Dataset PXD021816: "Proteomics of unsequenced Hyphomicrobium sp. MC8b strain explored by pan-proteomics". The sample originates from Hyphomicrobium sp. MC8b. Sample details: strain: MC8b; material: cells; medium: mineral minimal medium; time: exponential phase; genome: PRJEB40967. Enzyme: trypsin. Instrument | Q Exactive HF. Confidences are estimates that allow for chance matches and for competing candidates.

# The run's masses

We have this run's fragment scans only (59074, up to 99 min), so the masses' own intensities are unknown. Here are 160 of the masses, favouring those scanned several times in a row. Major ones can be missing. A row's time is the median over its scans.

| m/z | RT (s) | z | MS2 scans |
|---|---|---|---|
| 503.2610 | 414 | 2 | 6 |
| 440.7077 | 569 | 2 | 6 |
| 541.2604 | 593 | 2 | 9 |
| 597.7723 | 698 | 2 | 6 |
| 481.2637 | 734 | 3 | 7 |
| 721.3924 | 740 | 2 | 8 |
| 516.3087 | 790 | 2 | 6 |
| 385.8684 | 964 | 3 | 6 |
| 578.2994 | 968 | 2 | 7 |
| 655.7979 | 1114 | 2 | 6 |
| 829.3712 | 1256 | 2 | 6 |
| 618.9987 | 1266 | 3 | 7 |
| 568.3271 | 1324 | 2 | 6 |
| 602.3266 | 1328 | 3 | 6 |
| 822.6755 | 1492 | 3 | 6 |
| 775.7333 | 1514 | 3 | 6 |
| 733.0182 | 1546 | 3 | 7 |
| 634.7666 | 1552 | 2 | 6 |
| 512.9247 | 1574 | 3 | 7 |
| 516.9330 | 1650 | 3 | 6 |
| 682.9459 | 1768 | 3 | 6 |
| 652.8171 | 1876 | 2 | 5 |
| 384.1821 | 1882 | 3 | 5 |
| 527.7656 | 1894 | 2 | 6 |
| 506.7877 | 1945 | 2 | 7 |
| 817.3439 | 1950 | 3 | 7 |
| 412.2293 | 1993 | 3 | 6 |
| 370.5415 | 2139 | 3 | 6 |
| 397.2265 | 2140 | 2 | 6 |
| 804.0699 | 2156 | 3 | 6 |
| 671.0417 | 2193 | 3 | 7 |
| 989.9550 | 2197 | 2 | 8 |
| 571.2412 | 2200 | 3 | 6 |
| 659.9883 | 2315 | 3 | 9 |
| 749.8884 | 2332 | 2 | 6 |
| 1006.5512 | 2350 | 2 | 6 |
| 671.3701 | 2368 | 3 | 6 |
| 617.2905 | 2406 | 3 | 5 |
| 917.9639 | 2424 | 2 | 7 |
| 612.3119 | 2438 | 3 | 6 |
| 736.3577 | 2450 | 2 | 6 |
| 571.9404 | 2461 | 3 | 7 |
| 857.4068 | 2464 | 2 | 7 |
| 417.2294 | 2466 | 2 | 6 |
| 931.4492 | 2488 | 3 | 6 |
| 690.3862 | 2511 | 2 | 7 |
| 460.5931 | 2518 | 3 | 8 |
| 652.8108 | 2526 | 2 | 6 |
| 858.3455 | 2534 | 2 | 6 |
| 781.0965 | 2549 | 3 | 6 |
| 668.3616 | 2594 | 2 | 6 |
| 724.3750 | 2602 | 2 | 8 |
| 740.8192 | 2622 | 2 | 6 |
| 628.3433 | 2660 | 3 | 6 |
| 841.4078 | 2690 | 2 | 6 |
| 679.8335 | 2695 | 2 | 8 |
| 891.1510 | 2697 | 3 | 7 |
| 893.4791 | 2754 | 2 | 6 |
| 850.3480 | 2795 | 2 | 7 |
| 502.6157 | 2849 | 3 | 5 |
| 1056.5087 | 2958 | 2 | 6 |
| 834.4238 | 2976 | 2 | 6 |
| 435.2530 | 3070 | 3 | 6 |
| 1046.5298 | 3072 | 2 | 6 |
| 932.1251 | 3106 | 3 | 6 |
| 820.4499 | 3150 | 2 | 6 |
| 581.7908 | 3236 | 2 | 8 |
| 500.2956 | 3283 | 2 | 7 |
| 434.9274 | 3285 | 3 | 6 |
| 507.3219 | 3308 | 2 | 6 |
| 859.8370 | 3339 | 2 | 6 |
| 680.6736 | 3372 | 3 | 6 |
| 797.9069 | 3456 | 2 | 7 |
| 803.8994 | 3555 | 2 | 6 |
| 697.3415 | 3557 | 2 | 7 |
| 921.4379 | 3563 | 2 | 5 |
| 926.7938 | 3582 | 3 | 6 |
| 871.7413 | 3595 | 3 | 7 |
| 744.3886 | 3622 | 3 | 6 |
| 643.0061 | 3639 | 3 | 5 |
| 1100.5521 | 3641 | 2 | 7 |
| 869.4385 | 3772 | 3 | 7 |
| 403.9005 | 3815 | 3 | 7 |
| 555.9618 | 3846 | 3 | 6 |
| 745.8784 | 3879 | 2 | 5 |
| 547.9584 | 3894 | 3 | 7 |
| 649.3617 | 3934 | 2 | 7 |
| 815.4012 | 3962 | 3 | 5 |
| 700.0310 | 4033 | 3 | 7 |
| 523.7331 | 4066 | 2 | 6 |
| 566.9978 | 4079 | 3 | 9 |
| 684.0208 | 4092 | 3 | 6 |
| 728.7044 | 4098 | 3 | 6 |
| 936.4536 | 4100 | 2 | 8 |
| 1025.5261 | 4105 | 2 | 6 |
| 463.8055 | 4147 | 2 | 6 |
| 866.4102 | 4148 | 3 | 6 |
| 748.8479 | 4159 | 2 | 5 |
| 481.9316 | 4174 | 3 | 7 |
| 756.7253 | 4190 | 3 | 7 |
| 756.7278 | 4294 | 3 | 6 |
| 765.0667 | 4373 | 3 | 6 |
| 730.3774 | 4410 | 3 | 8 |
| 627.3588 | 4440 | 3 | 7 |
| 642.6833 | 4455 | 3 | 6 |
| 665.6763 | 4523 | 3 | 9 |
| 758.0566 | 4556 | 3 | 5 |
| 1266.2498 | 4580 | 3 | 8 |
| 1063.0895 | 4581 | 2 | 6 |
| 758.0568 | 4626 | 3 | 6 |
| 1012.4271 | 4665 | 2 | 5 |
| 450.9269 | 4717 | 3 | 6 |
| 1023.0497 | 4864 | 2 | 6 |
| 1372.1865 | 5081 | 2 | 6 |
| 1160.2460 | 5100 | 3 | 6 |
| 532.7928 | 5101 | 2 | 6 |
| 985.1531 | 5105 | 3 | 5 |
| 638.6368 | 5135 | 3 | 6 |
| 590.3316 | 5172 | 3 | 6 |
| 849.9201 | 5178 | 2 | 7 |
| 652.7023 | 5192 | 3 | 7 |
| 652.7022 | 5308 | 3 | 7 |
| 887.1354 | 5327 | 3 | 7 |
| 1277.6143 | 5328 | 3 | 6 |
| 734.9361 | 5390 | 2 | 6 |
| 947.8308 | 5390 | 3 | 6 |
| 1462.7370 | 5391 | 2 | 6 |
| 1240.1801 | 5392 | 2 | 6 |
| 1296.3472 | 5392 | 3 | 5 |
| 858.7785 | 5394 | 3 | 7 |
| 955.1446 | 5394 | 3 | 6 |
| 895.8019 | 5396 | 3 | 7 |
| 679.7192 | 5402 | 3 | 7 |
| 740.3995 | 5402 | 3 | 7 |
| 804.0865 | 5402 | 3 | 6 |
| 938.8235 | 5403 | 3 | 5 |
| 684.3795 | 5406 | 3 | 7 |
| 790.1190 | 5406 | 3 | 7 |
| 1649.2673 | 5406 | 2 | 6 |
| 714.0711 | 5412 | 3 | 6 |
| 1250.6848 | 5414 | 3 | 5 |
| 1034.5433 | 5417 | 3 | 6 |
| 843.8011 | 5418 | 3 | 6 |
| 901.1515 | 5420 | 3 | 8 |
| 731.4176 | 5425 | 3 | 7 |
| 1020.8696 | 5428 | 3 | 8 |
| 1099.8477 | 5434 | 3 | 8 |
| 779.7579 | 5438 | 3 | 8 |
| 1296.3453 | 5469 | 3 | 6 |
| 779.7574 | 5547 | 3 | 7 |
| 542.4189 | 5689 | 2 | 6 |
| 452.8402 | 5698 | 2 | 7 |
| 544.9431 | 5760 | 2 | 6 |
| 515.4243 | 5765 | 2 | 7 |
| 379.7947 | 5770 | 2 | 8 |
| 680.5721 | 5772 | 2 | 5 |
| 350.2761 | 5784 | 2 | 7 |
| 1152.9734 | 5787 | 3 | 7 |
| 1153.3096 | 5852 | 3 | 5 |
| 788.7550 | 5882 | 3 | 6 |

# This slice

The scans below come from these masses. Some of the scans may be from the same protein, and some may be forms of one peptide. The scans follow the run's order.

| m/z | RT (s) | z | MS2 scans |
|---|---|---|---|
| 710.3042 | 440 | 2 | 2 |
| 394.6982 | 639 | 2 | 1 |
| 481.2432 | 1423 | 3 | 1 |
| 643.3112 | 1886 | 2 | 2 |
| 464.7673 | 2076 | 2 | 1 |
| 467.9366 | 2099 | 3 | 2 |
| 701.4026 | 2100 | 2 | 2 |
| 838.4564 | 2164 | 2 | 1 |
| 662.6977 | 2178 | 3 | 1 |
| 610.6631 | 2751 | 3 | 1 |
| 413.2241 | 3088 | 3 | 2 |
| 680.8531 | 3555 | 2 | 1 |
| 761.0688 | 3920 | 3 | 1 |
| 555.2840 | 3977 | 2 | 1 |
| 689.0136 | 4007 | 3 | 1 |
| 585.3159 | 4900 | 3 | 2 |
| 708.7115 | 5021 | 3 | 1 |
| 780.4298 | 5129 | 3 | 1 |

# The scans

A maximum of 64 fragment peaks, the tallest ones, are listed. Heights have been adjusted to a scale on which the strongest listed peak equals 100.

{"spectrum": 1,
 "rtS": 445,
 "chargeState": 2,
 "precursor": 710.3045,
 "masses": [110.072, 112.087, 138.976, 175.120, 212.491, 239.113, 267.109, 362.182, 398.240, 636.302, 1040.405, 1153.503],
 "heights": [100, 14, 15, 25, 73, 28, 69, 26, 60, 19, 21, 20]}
Sequence: HELSSDDSTGSER
Probability correct: 90%
Protein: Two-component system, OmpR family, phosphate regulon response regulator OmpR (SAMN04488557_0783, A0A1I7MYQ8, Hyphomicrobium facile)
Peaks accounted for: y1 = 175.120; y6 = 636.302; y10 = 1040.405; y11 = 1153.503; b2 = 267.109; b3-H2O = 362.182; a2 = 239.113; imm H = 110.072; imm R-NH3 = 112.087

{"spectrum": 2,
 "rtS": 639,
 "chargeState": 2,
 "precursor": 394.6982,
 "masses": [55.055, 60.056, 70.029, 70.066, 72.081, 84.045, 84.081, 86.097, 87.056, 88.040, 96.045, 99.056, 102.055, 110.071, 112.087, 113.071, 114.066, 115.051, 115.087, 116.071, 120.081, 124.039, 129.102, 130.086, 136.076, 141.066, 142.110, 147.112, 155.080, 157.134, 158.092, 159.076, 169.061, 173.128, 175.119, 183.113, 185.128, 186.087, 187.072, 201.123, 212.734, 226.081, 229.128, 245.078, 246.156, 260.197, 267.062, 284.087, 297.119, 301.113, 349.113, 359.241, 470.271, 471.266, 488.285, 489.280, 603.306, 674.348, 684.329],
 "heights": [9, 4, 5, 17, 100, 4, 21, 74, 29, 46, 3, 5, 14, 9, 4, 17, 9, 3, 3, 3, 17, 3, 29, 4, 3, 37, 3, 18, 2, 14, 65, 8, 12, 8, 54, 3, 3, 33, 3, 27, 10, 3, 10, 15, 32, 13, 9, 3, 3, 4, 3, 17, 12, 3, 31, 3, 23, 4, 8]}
Sequence: NADEIAR
Probability correct: 99%
Protein: methylmalonate-semialdehyde dehydrogenase (CoA acylating) (SAMN04488557_1916, A0A1I7NF76, Hyphomicrobium facile)
Peaks accounted for: y1 = 175.119; y2 = 246.156; y3 = 359.241; y4 = 488.285; y5 = 603.306; y6 = 674.348; b2 = 186.087; b3 = 301.113; y2-NH3 = 229.128; y4-H2O = 470.271; b2-NH3 = 169.061; b3-NH3 = 284.087; a1 = 87.056; a2 = 158.092; internal-IA-CO = 157.134; internal-AD-CO = 159.076; internal-IA = 185.128; internal-AD = 187.072; internal-DE = 245.078; imm E-H2O = 84.045; imm L/I = 86.097; imm D = 88.040; imm E = 102.055; imm R-NH3 = 112.087

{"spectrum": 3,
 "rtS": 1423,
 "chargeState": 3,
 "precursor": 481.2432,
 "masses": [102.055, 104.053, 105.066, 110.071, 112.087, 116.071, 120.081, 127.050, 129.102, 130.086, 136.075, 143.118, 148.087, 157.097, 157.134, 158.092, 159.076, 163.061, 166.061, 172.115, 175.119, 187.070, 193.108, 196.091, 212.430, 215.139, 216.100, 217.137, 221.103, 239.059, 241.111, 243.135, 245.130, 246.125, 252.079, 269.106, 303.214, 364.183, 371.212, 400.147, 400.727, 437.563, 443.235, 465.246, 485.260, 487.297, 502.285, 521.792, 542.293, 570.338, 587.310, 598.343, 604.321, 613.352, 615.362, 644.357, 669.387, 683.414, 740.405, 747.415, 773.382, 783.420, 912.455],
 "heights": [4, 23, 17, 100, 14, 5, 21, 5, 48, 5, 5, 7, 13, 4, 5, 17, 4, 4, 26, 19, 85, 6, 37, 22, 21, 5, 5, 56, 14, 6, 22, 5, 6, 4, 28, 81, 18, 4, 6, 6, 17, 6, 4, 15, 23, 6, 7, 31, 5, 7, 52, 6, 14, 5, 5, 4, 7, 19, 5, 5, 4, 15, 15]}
Sequence: MHMIENAINGRR
Probability correct: 99%
Protein: methylmalonate-semialdehyde dehydrogenase (CoA acylating) (SAMN04488557_1916, A0A1I7NF76, Hyphomicrobium facile)
Peaks accounted for: y1 = 175.119; y4 = 502.285; y5 = 615.362; y7++ = 400.727; y8++ = 465.246; y9++ = 521.792; y10++ = 587.310; y11+++ = 437.563; b2 = 269.106; b3 = 400.147; y1-NH3 = 158.092; y3-NH3 = 371.212; y4-NH3 = 485.260; y4-NH3++ = 243.135; y5-NH3 = 598.343; y7-NH3 = 783.420; y8-NH3 = 912.455; a2 = 241.111; internal-MI-CO = 217.137; internal-MI = 245.130; imm E = 102.055; imm M = 104.053; imm H = 110.071; imm R-NH3 = 112.087

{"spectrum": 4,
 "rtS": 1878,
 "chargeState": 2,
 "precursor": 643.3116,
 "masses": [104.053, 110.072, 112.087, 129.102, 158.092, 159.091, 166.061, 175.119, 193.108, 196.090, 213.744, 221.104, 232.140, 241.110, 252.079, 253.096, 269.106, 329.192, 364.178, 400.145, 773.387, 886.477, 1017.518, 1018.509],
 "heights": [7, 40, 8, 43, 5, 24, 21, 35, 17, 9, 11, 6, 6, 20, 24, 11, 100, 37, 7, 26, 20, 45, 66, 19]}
Relative to scan 3, the neutral mass is about 156.10 Da lighter. Recurring here: scan 3's b2, b3 and y1.
Sequence: MHMIENAINGR
Probability correct: 99%
Protein: methylmalonate-semialdehyde dehydrogenase (CoA acylating) (SAMN04488557_1916, A0A1I7NF76, Hyphomicrobium facile)
Peaks accounted for: y1 = 175.119; y2 = 232.140; y7 = 773.387; y8 = 886.477; y9 = 1017.518; b2 = 269.106; b3 = 400.145; y1-NH3 = 158.092; a2 = 241.110; imm M = 104.053; imm H = 110.072; imm R-NH3 = 112.087

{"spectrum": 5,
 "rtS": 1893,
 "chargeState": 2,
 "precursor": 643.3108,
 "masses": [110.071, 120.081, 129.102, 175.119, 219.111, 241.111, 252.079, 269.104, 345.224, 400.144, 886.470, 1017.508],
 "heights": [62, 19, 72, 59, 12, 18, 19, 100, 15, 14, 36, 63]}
The same precursor as scan 4 and at about the same time. Shared peaks include that scan's b2, b3, y1, y8 and y9.
Sequence: MHMIENAINGR
Probability correct: 90%
Protein: methylmalonate-semialdehyde dehydrogenase (CoA acylating) (SAMN04488557_1916, A0A1I7NF76, Hyphomicrobium facile)
Peaks accounted for: y1 = 175.119; y8 = 886.470; y9 = 1017.508; b2 = 269.104; b3 = 400.144; a2 = 241.111; imm H = 110.071

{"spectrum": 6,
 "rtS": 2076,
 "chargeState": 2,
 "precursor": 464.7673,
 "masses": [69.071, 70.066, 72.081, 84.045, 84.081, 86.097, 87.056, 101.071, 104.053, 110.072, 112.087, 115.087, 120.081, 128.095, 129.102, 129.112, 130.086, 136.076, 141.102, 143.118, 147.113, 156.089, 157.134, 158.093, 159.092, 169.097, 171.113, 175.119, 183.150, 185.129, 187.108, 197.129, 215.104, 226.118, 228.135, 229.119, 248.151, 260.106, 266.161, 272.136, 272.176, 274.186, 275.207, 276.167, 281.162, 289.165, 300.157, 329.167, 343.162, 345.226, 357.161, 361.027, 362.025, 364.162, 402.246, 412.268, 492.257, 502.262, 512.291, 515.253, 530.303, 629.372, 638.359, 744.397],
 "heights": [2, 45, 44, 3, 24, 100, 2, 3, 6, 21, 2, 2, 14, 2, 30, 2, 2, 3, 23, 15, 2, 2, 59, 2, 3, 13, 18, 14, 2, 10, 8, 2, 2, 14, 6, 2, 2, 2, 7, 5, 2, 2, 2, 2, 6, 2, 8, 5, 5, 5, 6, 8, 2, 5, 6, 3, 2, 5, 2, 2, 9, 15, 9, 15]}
Sequence: AIDVQINR
Probability correct: 85%
Protein: Two-component system, OmpR family, phosphate regulon response regulator OmpR (SAMN04488557_0783, A0A1I7MYQ8, Hyphomicrobium facile)
Peaks accounted for: y1 = 175.119; y2 = 289.165; y3 = 402.246; y4 = 530.303; y5 = 629.372; y6 = 744.397; b2 = 185.129; b3 = 300.157; y1-NH3 = 158.093; y2-NH3 = 272.136; y4-H2O = 512.291; a2 = 157.134; internal-DV-CO = 187.108; internal-DV = 215.104; internal-VQ = 228.135; internal-ID = 229.119; internal-DVQ = 343.162; imm V = 72.081; imm Q-NH3 = 84.045; imm L/I = 86.097; imm N = 87.056; imm Q = 101.071; imm R-NH3 = 112.087; imm R = 129.112

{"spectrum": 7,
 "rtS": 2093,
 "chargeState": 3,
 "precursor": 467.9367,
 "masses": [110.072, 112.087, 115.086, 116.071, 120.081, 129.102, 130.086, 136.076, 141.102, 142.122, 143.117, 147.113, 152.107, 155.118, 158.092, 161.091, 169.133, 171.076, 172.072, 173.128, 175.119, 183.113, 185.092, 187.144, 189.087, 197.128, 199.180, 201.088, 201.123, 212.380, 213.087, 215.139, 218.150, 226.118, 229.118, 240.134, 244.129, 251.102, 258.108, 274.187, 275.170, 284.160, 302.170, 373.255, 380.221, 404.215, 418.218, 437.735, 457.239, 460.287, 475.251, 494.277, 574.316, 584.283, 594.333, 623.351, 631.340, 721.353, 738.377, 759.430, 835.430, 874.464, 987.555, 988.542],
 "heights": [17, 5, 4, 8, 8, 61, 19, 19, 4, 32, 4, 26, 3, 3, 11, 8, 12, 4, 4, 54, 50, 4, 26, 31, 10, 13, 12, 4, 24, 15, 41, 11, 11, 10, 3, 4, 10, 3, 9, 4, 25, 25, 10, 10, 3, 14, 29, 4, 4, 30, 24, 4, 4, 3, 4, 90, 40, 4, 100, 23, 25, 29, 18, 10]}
Sequence: ITSLIDKGVAEGAK
Probability correct: 99%
Protein: methylmalonate-semialdehyde dehydrogenase (CoA acylating) (SAMN04488557_1916, A0A1I7NF76, Hyphomicrobium facile)
Peaks accounted for: y1 = 147.113; y2 = 218.150; y3 = 275.170; y4 = 404.215; y5 = 475.251; y6 = 574.316; y7 = 631.340; y8 = 759.430; y8++ = 380.221; y9 = 874.464; y9++ = 437.735; y10 = 987.555; y10++ = 494.277; y12++ = 594.333; b2 = 215.139; b3 = 302.170; y1-H2O = 129.102; y1-NH3 = 130.086; y2-NH3 = 201.123; y5-H2O = 457.239; b2-H2O = 197.128; b3-H2O = 284.160; a2 = 187.144; internal-AEG = 258.108

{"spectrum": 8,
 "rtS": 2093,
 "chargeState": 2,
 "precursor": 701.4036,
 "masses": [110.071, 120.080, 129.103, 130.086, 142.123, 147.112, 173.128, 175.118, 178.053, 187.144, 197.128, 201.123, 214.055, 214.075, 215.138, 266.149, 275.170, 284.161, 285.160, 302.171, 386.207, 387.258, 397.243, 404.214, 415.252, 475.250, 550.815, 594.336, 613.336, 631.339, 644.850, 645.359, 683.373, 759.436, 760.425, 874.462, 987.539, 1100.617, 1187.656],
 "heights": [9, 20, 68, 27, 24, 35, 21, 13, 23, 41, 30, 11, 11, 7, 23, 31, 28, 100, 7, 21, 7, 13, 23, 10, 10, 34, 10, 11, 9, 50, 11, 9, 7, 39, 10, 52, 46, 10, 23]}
Same neutral mass as scan 7, in a different charge state and at about the same time. The peaks in common include that scan's y3, y4, y5, y7, y8, y9, y10 and y12++.
Sequence: ITSLIDKGVAEGAK
Probability correct: 99%
Protein: methylmalonate-semialdehyde dehydrogenase (CoA acylating) (SAMN04488557_1916, A0A1I7NF76, Hyphomicrobium facile)
Peaks accounted for: y1 = 147.112; y3 = 275.170; y4 = 404.214; y5 = 475.250; y7 = 631.339; y8 = 759.436; y9 = 874.462; y10 = 987.539; y11 = 1100.617; y11++ = 550.815; y12 = 1187.656; y12++ = 594.336; y13++ = 644.850; b2 = 215.138; b3 = 302.171; b4 = 415.252; y1-H2O = 129.103; y1-NH3 = 130.086; y2-NH3 = 201.123; y4-H2O = 386.207; y7-H2O = 613.336; b2-H2O = 197.128; b3-H2O = 284.161; b4-H2O = 397.243; a2 = 187.144; a4 = 387.258

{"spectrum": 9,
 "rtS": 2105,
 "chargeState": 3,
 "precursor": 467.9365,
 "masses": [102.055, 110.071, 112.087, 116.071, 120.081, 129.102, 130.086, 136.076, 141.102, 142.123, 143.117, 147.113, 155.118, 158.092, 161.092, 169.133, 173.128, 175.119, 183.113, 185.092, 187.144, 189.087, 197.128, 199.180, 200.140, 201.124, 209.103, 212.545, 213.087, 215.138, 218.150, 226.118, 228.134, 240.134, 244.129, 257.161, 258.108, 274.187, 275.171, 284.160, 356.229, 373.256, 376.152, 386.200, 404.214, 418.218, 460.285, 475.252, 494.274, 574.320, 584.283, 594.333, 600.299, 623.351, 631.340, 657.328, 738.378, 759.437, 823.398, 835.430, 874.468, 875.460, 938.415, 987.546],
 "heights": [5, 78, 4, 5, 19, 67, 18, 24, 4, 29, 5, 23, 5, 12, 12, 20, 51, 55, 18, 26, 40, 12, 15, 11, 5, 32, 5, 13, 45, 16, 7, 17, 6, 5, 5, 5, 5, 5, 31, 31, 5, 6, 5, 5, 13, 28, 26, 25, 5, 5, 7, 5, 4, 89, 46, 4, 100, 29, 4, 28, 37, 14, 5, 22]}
The same precursor as scan 7 and at about the same time. Shared peaks include scan 7's y5, y6, y7, y8, y9, y10, y10++ and y12++.
Sequence: ITSLIDKGVAEGAK
Probability correct: 99%
Protein: methylmalonate-semialdehyde dehydrogenase (CoA acylating) (SAMN04488557_1916, A0A1I7NF76, Hyphomicrobium facile)
Peaks accounted for: y1 = 147.113; y2 = 218.150; y3 = 275.171; y4 = 404.214; y5 = 475.252; y6 = 574.320; y7 = 631.340; y8 = 759.437; y9 = 874.468; y10 = 987.546; y10++ = 494.274; y12++ = 594.333; b2 = 215.138; y1-H2O = 129.102; y1-NH3 = 130.086; y2-H2O = 200.140; y2-NH3 = 201.124; y3-H2O = 257.161; y4-H2O = 386.200; b2-H2O = 197.128; b3-H2O = 284.160; a2 = 187.144; internal-GVA = 228.134; internal-AEG = 258.108; internal-KGVA = 356.229; imm E = 102.055

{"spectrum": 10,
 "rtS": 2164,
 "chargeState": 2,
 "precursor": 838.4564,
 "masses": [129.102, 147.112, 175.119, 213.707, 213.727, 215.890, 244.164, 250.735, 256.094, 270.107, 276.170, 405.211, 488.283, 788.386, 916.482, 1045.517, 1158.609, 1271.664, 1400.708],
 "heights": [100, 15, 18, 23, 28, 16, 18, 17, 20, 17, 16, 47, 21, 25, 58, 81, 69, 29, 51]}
Sequence: FKELLEKNADEIAR
Probability correct: 98%
Protein: methylmalonate-semialdehyde dehydrogenase (CoA acylating) (SAMN04488557_1916, A0A1I7NF76, Hyphomicrobium facile)
Peaks accounted for: y1 = 175.119; y4 = 488.283; y7 = 788.386; y8 = 916.482; y9 = 1045.517; y10 = 1158.609; b2 = 276.170; b3 = 405.211

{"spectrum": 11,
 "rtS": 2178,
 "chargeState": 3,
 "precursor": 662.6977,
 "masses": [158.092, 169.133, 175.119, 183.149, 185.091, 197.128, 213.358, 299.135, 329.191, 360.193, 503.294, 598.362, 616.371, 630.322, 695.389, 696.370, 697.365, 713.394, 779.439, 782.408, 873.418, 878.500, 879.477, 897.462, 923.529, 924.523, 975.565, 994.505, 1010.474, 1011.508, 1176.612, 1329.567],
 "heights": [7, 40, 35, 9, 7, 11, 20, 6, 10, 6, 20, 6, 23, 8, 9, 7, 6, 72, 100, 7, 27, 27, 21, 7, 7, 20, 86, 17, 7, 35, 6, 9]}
Sequence: RKIEADPSNPVYLQTVR
Probability correct: 99%
Protein: Two-component system, OmpR family, phosphate regulon response regulator OmpR (SAMN04488557_0783, A0A1I7MYQ8, Hyphomicrobium facile)
Peaks accounted for: y1 = 175.119; y4 = 503.294; y5 = 616.371; y6 = 779.439; y7 = 878.500; y8 = 975.565; y10 = 1176.612; b5 = 598.362; b6 = 713.394; b8 = 897.462; b9 = 1011.508; y1-NH3 = 158.092; b6-H2O = 695.389; b6-NH3 = 696.370; b8-H2O = 879.477; b9-NH3 = 994.505; internal-PV-CO = 169.133; internal-PS = 185.091; internal-PV = 197.128; internal-PSN = 299.135; internal-PVY = 360.193

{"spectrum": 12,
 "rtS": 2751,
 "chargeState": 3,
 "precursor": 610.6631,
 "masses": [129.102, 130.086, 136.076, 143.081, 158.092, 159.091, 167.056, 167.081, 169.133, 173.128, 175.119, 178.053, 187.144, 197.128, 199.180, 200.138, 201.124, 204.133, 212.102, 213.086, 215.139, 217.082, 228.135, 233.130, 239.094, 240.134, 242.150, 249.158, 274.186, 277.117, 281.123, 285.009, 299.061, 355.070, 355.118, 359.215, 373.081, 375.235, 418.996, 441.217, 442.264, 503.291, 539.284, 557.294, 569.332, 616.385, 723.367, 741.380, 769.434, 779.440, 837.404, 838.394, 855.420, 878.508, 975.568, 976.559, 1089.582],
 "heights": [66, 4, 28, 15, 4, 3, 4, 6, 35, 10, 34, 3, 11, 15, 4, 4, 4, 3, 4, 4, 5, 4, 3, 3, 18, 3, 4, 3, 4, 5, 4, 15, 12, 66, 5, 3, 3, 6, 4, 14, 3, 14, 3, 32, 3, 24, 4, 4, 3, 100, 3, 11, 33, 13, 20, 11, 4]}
Against scan 11, this peptide measures about 156.10 Da lighter. The peaks in common include that scan's y1, y4, y5, y6, y7 and y8. Shifted by that mass: scan 11's b5 to 442.264 (b4 here), b6 to 557.294 (b5 here), b9 to 855.420 (b8 here).
Sequence: KIEADPSNPVYLQTVR
Probability correct: 99%
Protein: Two-component system, OmpR family, phosphate regulon response regulator OmpR (SAMN04488557_0783, A0A1I7MYQ8, Hyphomicrobium facile)
Peaks accounted for: y1 = 175.119; y2 = 274.186; y3 = 375.235; y4 = 503.291; y5 = 616.385; y6 = 779.440; y7 = 878.508; y8 = 975.568; b4 = 442.264; b5 = 557.294; b7 = 741.380; b8 = 855.420; y1-NH3 = 158.092; b5-H2O = 539.284; b7-H2O = 723.367; b8-H2O = 837.404; b8-NH3 = 838.394; internal-PV-CO = 169.133; internal-TV-CO = 173.128; internal-PV = 197.128; internal-TV = 201.124; internal-NP = 212.102; internal-DP = 213.086; internal-LQ = 242.150; imm Y = 136.076

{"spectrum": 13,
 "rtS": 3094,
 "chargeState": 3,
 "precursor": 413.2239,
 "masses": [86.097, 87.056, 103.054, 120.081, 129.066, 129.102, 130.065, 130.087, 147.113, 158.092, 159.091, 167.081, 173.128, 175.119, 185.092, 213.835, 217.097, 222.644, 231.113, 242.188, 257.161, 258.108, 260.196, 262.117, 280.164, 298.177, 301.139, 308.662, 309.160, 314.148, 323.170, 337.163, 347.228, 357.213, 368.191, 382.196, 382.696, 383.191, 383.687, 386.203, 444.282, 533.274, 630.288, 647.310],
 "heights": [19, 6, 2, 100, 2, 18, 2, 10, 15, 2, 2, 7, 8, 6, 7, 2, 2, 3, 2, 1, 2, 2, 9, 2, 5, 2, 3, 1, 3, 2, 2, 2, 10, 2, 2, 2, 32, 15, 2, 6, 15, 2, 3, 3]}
Sequence: KGAEFNFPSLK
Probability correct: 99%
Protein: methylmalonate-semialdehyde dehydrogenase (CoA acylating) (SAMN04488557_1916, A0A1I7NF76, Hyphomicrobium facile)
Peaks accounted for: y1 = 147.113; y2 = 260.196; y3 = 347.228; y4 = 444.282; y4++ = 222.644; b3 = 257.161; b4 = 386.203; b5 = 533.274; b6 = 647.310; y1-H2O = 129.102; y1-NH3 = 130.087; y2-H2O = 242.188; b3-H2O++ = 120.081; b4-H2O = 368.191; b4-NH3++ = 185.092; b6-NH3 = 630.288; internal-GA = 129.066; internal-GAE = 258.108; internal-FN = 262.117; internal-PSL-H2O = 280.164; internal-PSL = 298.177; imm L/I = 86.097; imm N = 87.056

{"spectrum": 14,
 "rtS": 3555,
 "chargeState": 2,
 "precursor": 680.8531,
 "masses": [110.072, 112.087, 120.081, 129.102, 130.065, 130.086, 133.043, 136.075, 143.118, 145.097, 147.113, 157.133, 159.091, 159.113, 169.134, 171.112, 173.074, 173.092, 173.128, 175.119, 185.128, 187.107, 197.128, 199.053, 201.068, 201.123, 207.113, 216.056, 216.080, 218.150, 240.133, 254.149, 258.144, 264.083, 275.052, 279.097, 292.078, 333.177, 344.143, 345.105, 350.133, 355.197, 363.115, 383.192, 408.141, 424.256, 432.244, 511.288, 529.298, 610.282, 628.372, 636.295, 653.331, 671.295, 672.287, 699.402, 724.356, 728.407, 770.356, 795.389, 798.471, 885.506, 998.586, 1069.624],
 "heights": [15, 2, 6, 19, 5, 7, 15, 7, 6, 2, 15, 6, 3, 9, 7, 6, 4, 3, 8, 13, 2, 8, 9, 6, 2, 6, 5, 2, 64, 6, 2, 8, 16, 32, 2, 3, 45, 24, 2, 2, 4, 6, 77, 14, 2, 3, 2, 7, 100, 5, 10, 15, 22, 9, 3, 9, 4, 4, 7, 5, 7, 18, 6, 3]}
Sequence: C(+57.02)MAISVAVPVGEK
Probability correct: 99%
Protein: methylmalonate-semialdehyde dehydrogenase (CoA acylating) (SAMN04488557_1916, A0A1I7NF76, Hyphomicrobium facile)
Peaks accounted for: y1 = 147.113; y3 = 333.177; y4 = 432.244; y5 = 529.298; y7 = 699.402; y8 = 798.471; y9 = 885.506; y10 = 998.586; y11 = 1069.624; b2 = 292.078; b3 = 363.115; y1-H2O = 129.102; y1-NH3 = 130.086; y2-H2O = 258.144; y5-H2O = 511.288; b3-H2O = 345.105; a1 = 133.043; a2 = 264.083; internal-VA-CO = 143.118; internal-AI-CO = 157.133; internal-SV-CO = 159.113; internal-VP-CO = 169.134; internal-VA = 171.112; internal-IS-CO = 173.128; internal-AI = 185.128; internal-SV = 187.107; internal-VP = 197.128; internal-IS = 201.123; internal-PVG = 254.149; internal-PVGE = 383.192

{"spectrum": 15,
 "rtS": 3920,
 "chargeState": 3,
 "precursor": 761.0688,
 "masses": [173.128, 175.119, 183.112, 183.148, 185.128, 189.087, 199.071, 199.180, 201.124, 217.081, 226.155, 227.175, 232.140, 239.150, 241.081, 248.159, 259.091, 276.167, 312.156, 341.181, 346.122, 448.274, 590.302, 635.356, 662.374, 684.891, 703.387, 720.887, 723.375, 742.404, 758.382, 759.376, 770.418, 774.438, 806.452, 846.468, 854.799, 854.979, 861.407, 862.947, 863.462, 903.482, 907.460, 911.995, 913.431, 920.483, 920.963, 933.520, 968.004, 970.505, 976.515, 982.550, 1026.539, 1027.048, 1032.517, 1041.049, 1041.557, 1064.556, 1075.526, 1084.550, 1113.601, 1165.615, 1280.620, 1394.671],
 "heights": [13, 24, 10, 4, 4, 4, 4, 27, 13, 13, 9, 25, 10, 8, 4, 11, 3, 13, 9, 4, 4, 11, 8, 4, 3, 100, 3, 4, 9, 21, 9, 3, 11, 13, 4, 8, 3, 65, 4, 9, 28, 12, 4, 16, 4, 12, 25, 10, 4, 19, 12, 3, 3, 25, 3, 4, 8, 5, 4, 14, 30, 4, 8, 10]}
Sequence: none found

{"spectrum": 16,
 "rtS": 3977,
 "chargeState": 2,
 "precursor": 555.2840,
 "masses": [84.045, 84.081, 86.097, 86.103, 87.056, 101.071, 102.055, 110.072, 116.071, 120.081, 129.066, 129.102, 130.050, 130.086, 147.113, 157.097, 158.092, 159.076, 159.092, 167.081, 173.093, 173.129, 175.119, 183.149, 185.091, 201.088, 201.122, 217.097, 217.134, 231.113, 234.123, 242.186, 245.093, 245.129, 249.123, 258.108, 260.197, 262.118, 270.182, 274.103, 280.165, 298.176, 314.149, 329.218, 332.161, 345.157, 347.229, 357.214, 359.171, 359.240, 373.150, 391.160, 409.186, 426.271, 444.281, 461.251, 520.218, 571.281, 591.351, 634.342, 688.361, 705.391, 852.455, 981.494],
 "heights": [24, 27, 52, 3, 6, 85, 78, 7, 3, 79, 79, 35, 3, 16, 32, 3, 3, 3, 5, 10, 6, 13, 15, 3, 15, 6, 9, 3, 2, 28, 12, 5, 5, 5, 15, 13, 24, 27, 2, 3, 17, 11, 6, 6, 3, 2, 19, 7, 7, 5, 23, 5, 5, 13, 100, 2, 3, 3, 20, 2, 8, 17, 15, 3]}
Compared with scan 13, the neutral mass is about 128.10 Da lighter. Shared peaks include scan 13's y1, y2, y3 and y4. Moved by the same mass: scan 13's b3 to 129.066 (b2 here), b4 to 258.108 (b3 here).
Sequence: GAEFNFPSLK
Probability correct: 99%
Protein: methylmalonate-semialdehyde dehydrogenase (CoA acylating) (SAMN04488557_1916, A0A1I7NF76, Hyphomicrobium facile)
Peaks accounted for: y1 = 147.113; y2 = 260.197; y3 = 347.229; y4 = 444.281; y5 = 591.351; y6 = 705.391; y7 = 852.455; b2 = 129.066; b3 = 258.108; y1-H2O = 129.102; y1-NH3 = 130.086; y2-H2O = 242.186; y3-H2O = 329.218; y4-H2O = 426.271; y6-NH3 = 688.361; a2 = 101.071; internal-PS-CO = 157.097; internal-PS-H2O = 167.081; internal-AE-CO = 173.093; internal-SL-CO = 173.129; internal-PS = 185.091; internal-AE = 201.088; internal-SL = 201.122; internal-FP-CO = 217.134; internal-FN-CO = 234.123; internal-FP = 245.129; internal-FN = 262.118; internal-PSL-H2O = 280.165; internal-PSL = 298.176; internal-FPS-H2O = 314.149; internal-FPS = 332.161; internal-NFP = 359.171; internal-EFN-H2O = 373.150; internal-EFN = 391.160; internal-FNF = 409.186; imm E-H2O = 84.045; imm K-NH3 = 84.081; imm L/I = 86.097; imm N = 87.056; imm E = 102.055; imm F = 120.081

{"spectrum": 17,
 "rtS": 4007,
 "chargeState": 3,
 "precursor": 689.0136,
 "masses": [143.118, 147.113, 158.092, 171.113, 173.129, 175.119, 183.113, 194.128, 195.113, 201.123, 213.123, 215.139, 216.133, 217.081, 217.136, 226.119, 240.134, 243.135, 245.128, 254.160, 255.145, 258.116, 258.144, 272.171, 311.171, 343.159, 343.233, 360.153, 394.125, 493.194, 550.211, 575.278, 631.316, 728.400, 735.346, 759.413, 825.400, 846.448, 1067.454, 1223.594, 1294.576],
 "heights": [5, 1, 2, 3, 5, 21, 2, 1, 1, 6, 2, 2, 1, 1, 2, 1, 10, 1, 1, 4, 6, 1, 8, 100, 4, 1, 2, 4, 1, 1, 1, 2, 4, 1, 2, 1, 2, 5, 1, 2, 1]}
Sequence: ISGLEAGVDDYVSKPFDPR
Probability correct: 90%
Protein: Two-component system, OmpR family, phosphate regulon response regulator OmpR (SAMN04488557_0783, A0A1I7MYQ8, Hyphomicrobium facile)
Peaks accounted for: y1 = 175.119; y2 = 272.171; y5 = 631.316; y6 = 759.413; y7 = 846.448; y10 = 1223.594; b2 = 201.123; b3 = 258.144; y1-NH3 = 158.092; y2-H2O = 254.160; y2-NH3 = 255.145; b2-H2O = 183.113; b3-H2O = 240.134; a2 = 173.129; internal-GL-CO = 143.118; internal-GL = 171.113; internal-LE-CO = 215.139; internal-SK = 216.133; internal-LE = 243.135; internal-PF = 245.128; internal-AGVD = 343.159; internal-PFD = 360.153; internal-DDY = 394.125; internal-VDDY = 493.194

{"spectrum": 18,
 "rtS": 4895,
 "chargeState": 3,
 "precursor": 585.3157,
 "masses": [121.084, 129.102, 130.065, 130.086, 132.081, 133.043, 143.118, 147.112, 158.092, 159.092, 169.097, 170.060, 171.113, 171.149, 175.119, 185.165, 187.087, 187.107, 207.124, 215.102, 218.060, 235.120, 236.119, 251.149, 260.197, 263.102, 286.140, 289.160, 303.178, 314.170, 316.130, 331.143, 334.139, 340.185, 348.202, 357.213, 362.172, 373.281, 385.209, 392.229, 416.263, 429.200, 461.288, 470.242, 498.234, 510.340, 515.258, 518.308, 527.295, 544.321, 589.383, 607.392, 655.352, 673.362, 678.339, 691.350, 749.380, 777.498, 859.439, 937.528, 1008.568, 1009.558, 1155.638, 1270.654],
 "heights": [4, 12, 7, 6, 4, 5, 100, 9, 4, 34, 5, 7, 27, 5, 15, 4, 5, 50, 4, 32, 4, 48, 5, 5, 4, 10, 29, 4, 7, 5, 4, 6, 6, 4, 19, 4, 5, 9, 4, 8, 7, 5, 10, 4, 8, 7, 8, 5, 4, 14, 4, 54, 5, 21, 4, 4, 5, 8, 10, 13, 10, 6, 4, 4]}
Sequence: GIDVVDFAC(+57.02)GIPHLLK
Probability correct: 99%
Protein: methylmalonate-semialdehyde dehydrogenase (CoA acylating) (SAMN04488557_1916, A0A1I7NF76, Hyphomicrobium facile)
Peaks accounted for: y1 = 147.112; y2 = 260.197; y3 = 373.281; y4 = 510.340; y5 = 607.392; y7 = 777.498; y8 = 937.528; y9 = 1008.568; y10 = 1155.638; y11 = 1270.654; b2 = 171.113; b3 = 286.140; b4 = 385.209; y1-H2O = 129.102; y1-NH3 = 130.086; a2 = 143.118; a4 = 357.213; internal-DVV = 314.170; internal-C(+57.02)GI = 331.143; internal-DFA = 334.139; internal-IPH = 348.202; internal-VDF = 362.172; internal-DVVD = 429.200; internal-IPHL = 461.288; imm C(cam) = 133.043

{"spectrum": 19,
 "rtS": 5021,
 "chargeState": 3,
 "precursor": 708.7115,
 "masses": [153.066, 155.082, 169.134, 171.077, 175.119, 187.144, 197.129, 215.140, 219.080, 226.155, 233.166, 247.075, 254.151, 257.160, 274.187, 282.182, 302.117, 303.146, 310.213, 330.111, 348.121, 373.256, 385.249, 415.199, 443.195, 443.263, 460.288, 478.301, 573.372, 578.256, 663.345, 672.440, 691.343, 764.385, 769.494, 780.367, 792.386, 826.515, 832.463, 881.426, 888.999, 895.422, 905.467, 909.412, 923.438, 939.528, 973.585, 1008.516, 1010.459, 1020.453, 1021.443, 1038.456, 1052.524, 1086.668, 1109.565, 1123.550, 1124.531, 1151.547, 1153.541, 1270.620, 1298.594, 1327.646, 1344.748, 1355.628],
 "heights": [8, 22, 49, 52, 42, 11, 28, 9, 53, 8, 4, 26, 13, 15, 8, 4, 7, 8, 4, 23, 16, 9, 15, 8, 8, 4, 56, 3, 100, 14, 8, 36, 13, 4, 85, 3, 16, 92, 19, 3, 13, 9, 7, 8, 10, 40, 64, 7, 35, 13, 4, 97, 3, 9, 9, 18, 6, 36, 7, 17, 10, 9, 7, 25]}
Sequence: DMTIYREEIFGPVLSVVR
Probability correct: 99%
Protein: methylmalonate-semialdehyde dehydrogenase (CoA acylating) (SAMN04488557_1916, A0A1I7NF76, Hyphomicrobium facile)
Peaks accounted for: y1 = 175.119; y2 = 274.187; y3 = 373.256; y4 = 460.288; y5 = 573.372; y6 = 672.440; y7 = 769.494; y7++ = 385.249; y8 = 826.515; y9 = 973.585; y10 = 1086.668; y12 = 1344.748; y14++ = 832.463; y15++ = 888.999; y16++ = 939.528; b2 = 247.075; b3 = 348.121; b6 = 780.367; b7 = 909.412; b8 = 1038.456; b9 = 1151.547; b11 = 1355.628; y2-NH3 = 257.160; y4-NH3 = 443.263; b3-H2O = 330.111; b4-H2O = 443.195; b8-H2O = 1020.453; a2 = 219.080; a8 = 1010.459; a9 = 1123.550; internal-GP = 155.082; internal-PV-CO = 169.134; internal-TI-CO = 187.144; internal-PV = 197.129; internal-TI = 215.140; internal-GPV = 254.151; internal-PVL = 310.213; internal-YREE = 578.256

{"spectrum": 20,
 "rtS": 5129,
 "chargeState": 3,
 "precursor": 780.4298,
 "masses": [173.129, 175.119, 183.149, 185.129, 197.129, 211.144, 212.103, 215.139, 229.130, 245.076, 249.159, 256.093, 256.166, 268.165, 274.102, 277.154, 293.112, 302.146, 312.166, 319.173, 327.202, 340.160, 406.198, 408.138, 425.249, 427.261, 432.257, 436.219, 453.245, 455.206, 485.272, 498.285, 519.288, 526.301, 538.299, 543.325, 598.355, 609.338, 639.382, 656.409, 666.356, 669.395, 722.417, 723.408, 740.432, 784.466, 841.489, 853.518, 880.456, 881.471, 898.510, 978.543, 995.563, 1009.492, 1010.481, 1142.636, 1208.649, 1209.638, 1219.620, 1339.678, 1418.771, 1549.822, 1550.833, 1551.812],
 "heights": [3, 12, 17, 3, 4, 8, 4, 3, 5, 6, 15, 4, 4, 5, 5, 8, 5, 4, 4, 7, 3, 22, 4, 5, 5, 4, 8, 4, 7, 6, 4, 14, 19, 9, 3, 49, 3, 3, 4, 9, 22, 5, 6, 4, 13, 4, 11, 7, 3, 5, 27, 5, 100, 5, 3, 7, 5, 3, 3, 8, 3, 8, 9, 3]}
Sequence: LTAAQLAALASDAFPGGQIPSALR
Probability correct: 99%
Peaks accounted for: y1 = 175.119; y5 = 543.325; y6 = 656.409; y7 = 784.466; y8 = 841.489; y9 = 898.510; y10 = 995.563; y10++ = 498.285; y11 = 1142.636; b2 = 215.139; b5 = 485.272; b6 = 598.355; b7 = 669.395; b8 = 740.432; b9 = 853.518; y5-NH3 = 526.301; y6-NH3 = 639.382; y10-NH3 = 978.543; b2-H2O = 197.129; b3-H2O = 268.165; b8-H2O = 722.417; b8-NH3 = 723.408; internal-IP-CO = 183.149; internal-LA = 185.129; internal-IP = 211.144; internal-PGG = 212.103; internal-ASD-H2O = 256.093; internal-LAA = 256.166; internal-ASD = 274.102; internal-AALA = 327.202; internal-PGGQ = 340.160; internal-PGGQI = 453.245

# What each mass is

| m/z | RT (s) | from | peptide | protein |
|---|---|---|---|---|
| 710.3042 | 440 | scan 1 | HELSSDDSTGSER | Two-component system, OmpR family, phosphate regulon response regulator OmpR (A0A1I7MYQ8) |
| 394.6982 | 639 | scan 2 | NADEIAR | methylmalonate-semialdehyde dehydrogenase (CoA acylating) (A0A1I7NF76) |
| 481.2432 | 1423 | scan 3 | MHMIENAINGRR | methylmalonate-semialdehyde dehydrogenase (CoA acylating) (A0A1I7NF76) |
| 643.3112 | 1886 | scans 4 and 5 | MHMIENAINGR | methylmalonate-semialdehyde dehydrogenase (CoA acylating) (A0A1I7NF76) |
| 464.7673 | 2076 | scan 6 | AIDVQINR | Two-component system, OmpR family, phosphate regulon response regulator OmpR (A0A1I7MYQ8) |
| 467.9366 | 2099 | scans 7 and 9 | ITSLIDKGVAEGAK | methylmalonate-semialdehyde dehydrogenase (CoA acylating) (A0A1I7NF76) |
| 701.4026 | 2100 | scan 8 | ITSLIDKGVAEGAK | methylmalonate-semialdehyde dehydrogenase (CoA acylating) (A0A1I7NF76) |
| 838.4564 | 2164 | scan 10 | FKELLEKNADEIAR | methylmalonate-semialdehyde dehydrogenase (CoA acylating) (A0A1I7NF76) |
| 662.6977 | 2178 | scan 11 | RKIEADPSNPVYLQTVR | Two-component system, OmpR family, phosphate regulon response regulator OmpR (A0A1I7MYQ8) |
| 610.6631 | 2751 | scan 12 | KIEADPSNPVYLQTVR | Two-component system, OmpR family, phosphate regulon response regulator OmpR (A0A1I7MYQ8) |
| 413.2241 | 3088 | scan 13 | KGAEFNFPSLK | methylmalonate-semialdehyde dehydrogenase (CoA acylating) (A0A1I7NF76) |
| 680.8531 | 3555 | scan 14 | C(+57.02)MAISVAVPVGEK | methylmalonate-semialdehyde dehydrogenase (CoA acylating) (A0A1I7NF76) |
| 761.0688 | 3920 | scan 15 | no label | - |
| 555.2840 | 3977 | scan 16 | GAEFNFPSLK | methylmalonate-semialdehyde dehydrogenase (CoA acylating) (A0A1I7NF76) |
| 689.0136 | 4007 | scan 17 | ISGLEAGVDDYVSKPFDPR | Two-component system, OmpR family, phosphate regulon response regulator OmpR (A0A1I7MYQ8) |
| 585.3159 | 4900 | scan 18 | GIDVVDFAC(+57.02)GIPHLLK | methylmalonate-semialdehyde dehydrogenase (CoA acylating) (A0A1I7NF76) |
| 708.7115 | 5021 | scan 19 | DMTIYREEIFGPVLSVVR | methylmalonate-semialdehyde dehydrogenase (CoA acylating) (A0A1I7NF76) |
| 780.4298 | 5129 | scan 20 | LTAAQLAALASDAFPGGQIPSALR | - |

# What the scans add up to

- Scans 1, 6, 11, 12 and 17: 5 peptides of Two-component system, OmpR family, phosphate regulon response regulator OmpR (SAMN04488557_0783, A0A1I7MYQ8, Hyphomicrobium facile). These scans cover residues 100-118, 186-206 and 209-225 of its 234 residues.
- Scans 2, 3, 4, 5, 7, 8, 9, 10, 13, 14, 16, 18 and 19: 10 peptides of methylmalonate-semialdehyde dehydrogenase (CoA acylating) (SAMN04488557_1916, A0A1I7NF76, Hyphomicrobium facile). These scans cover residues 1-12, 72-85, 105-120, 281-293, 333-346, 376-393 and 488-498 of its 498 residues.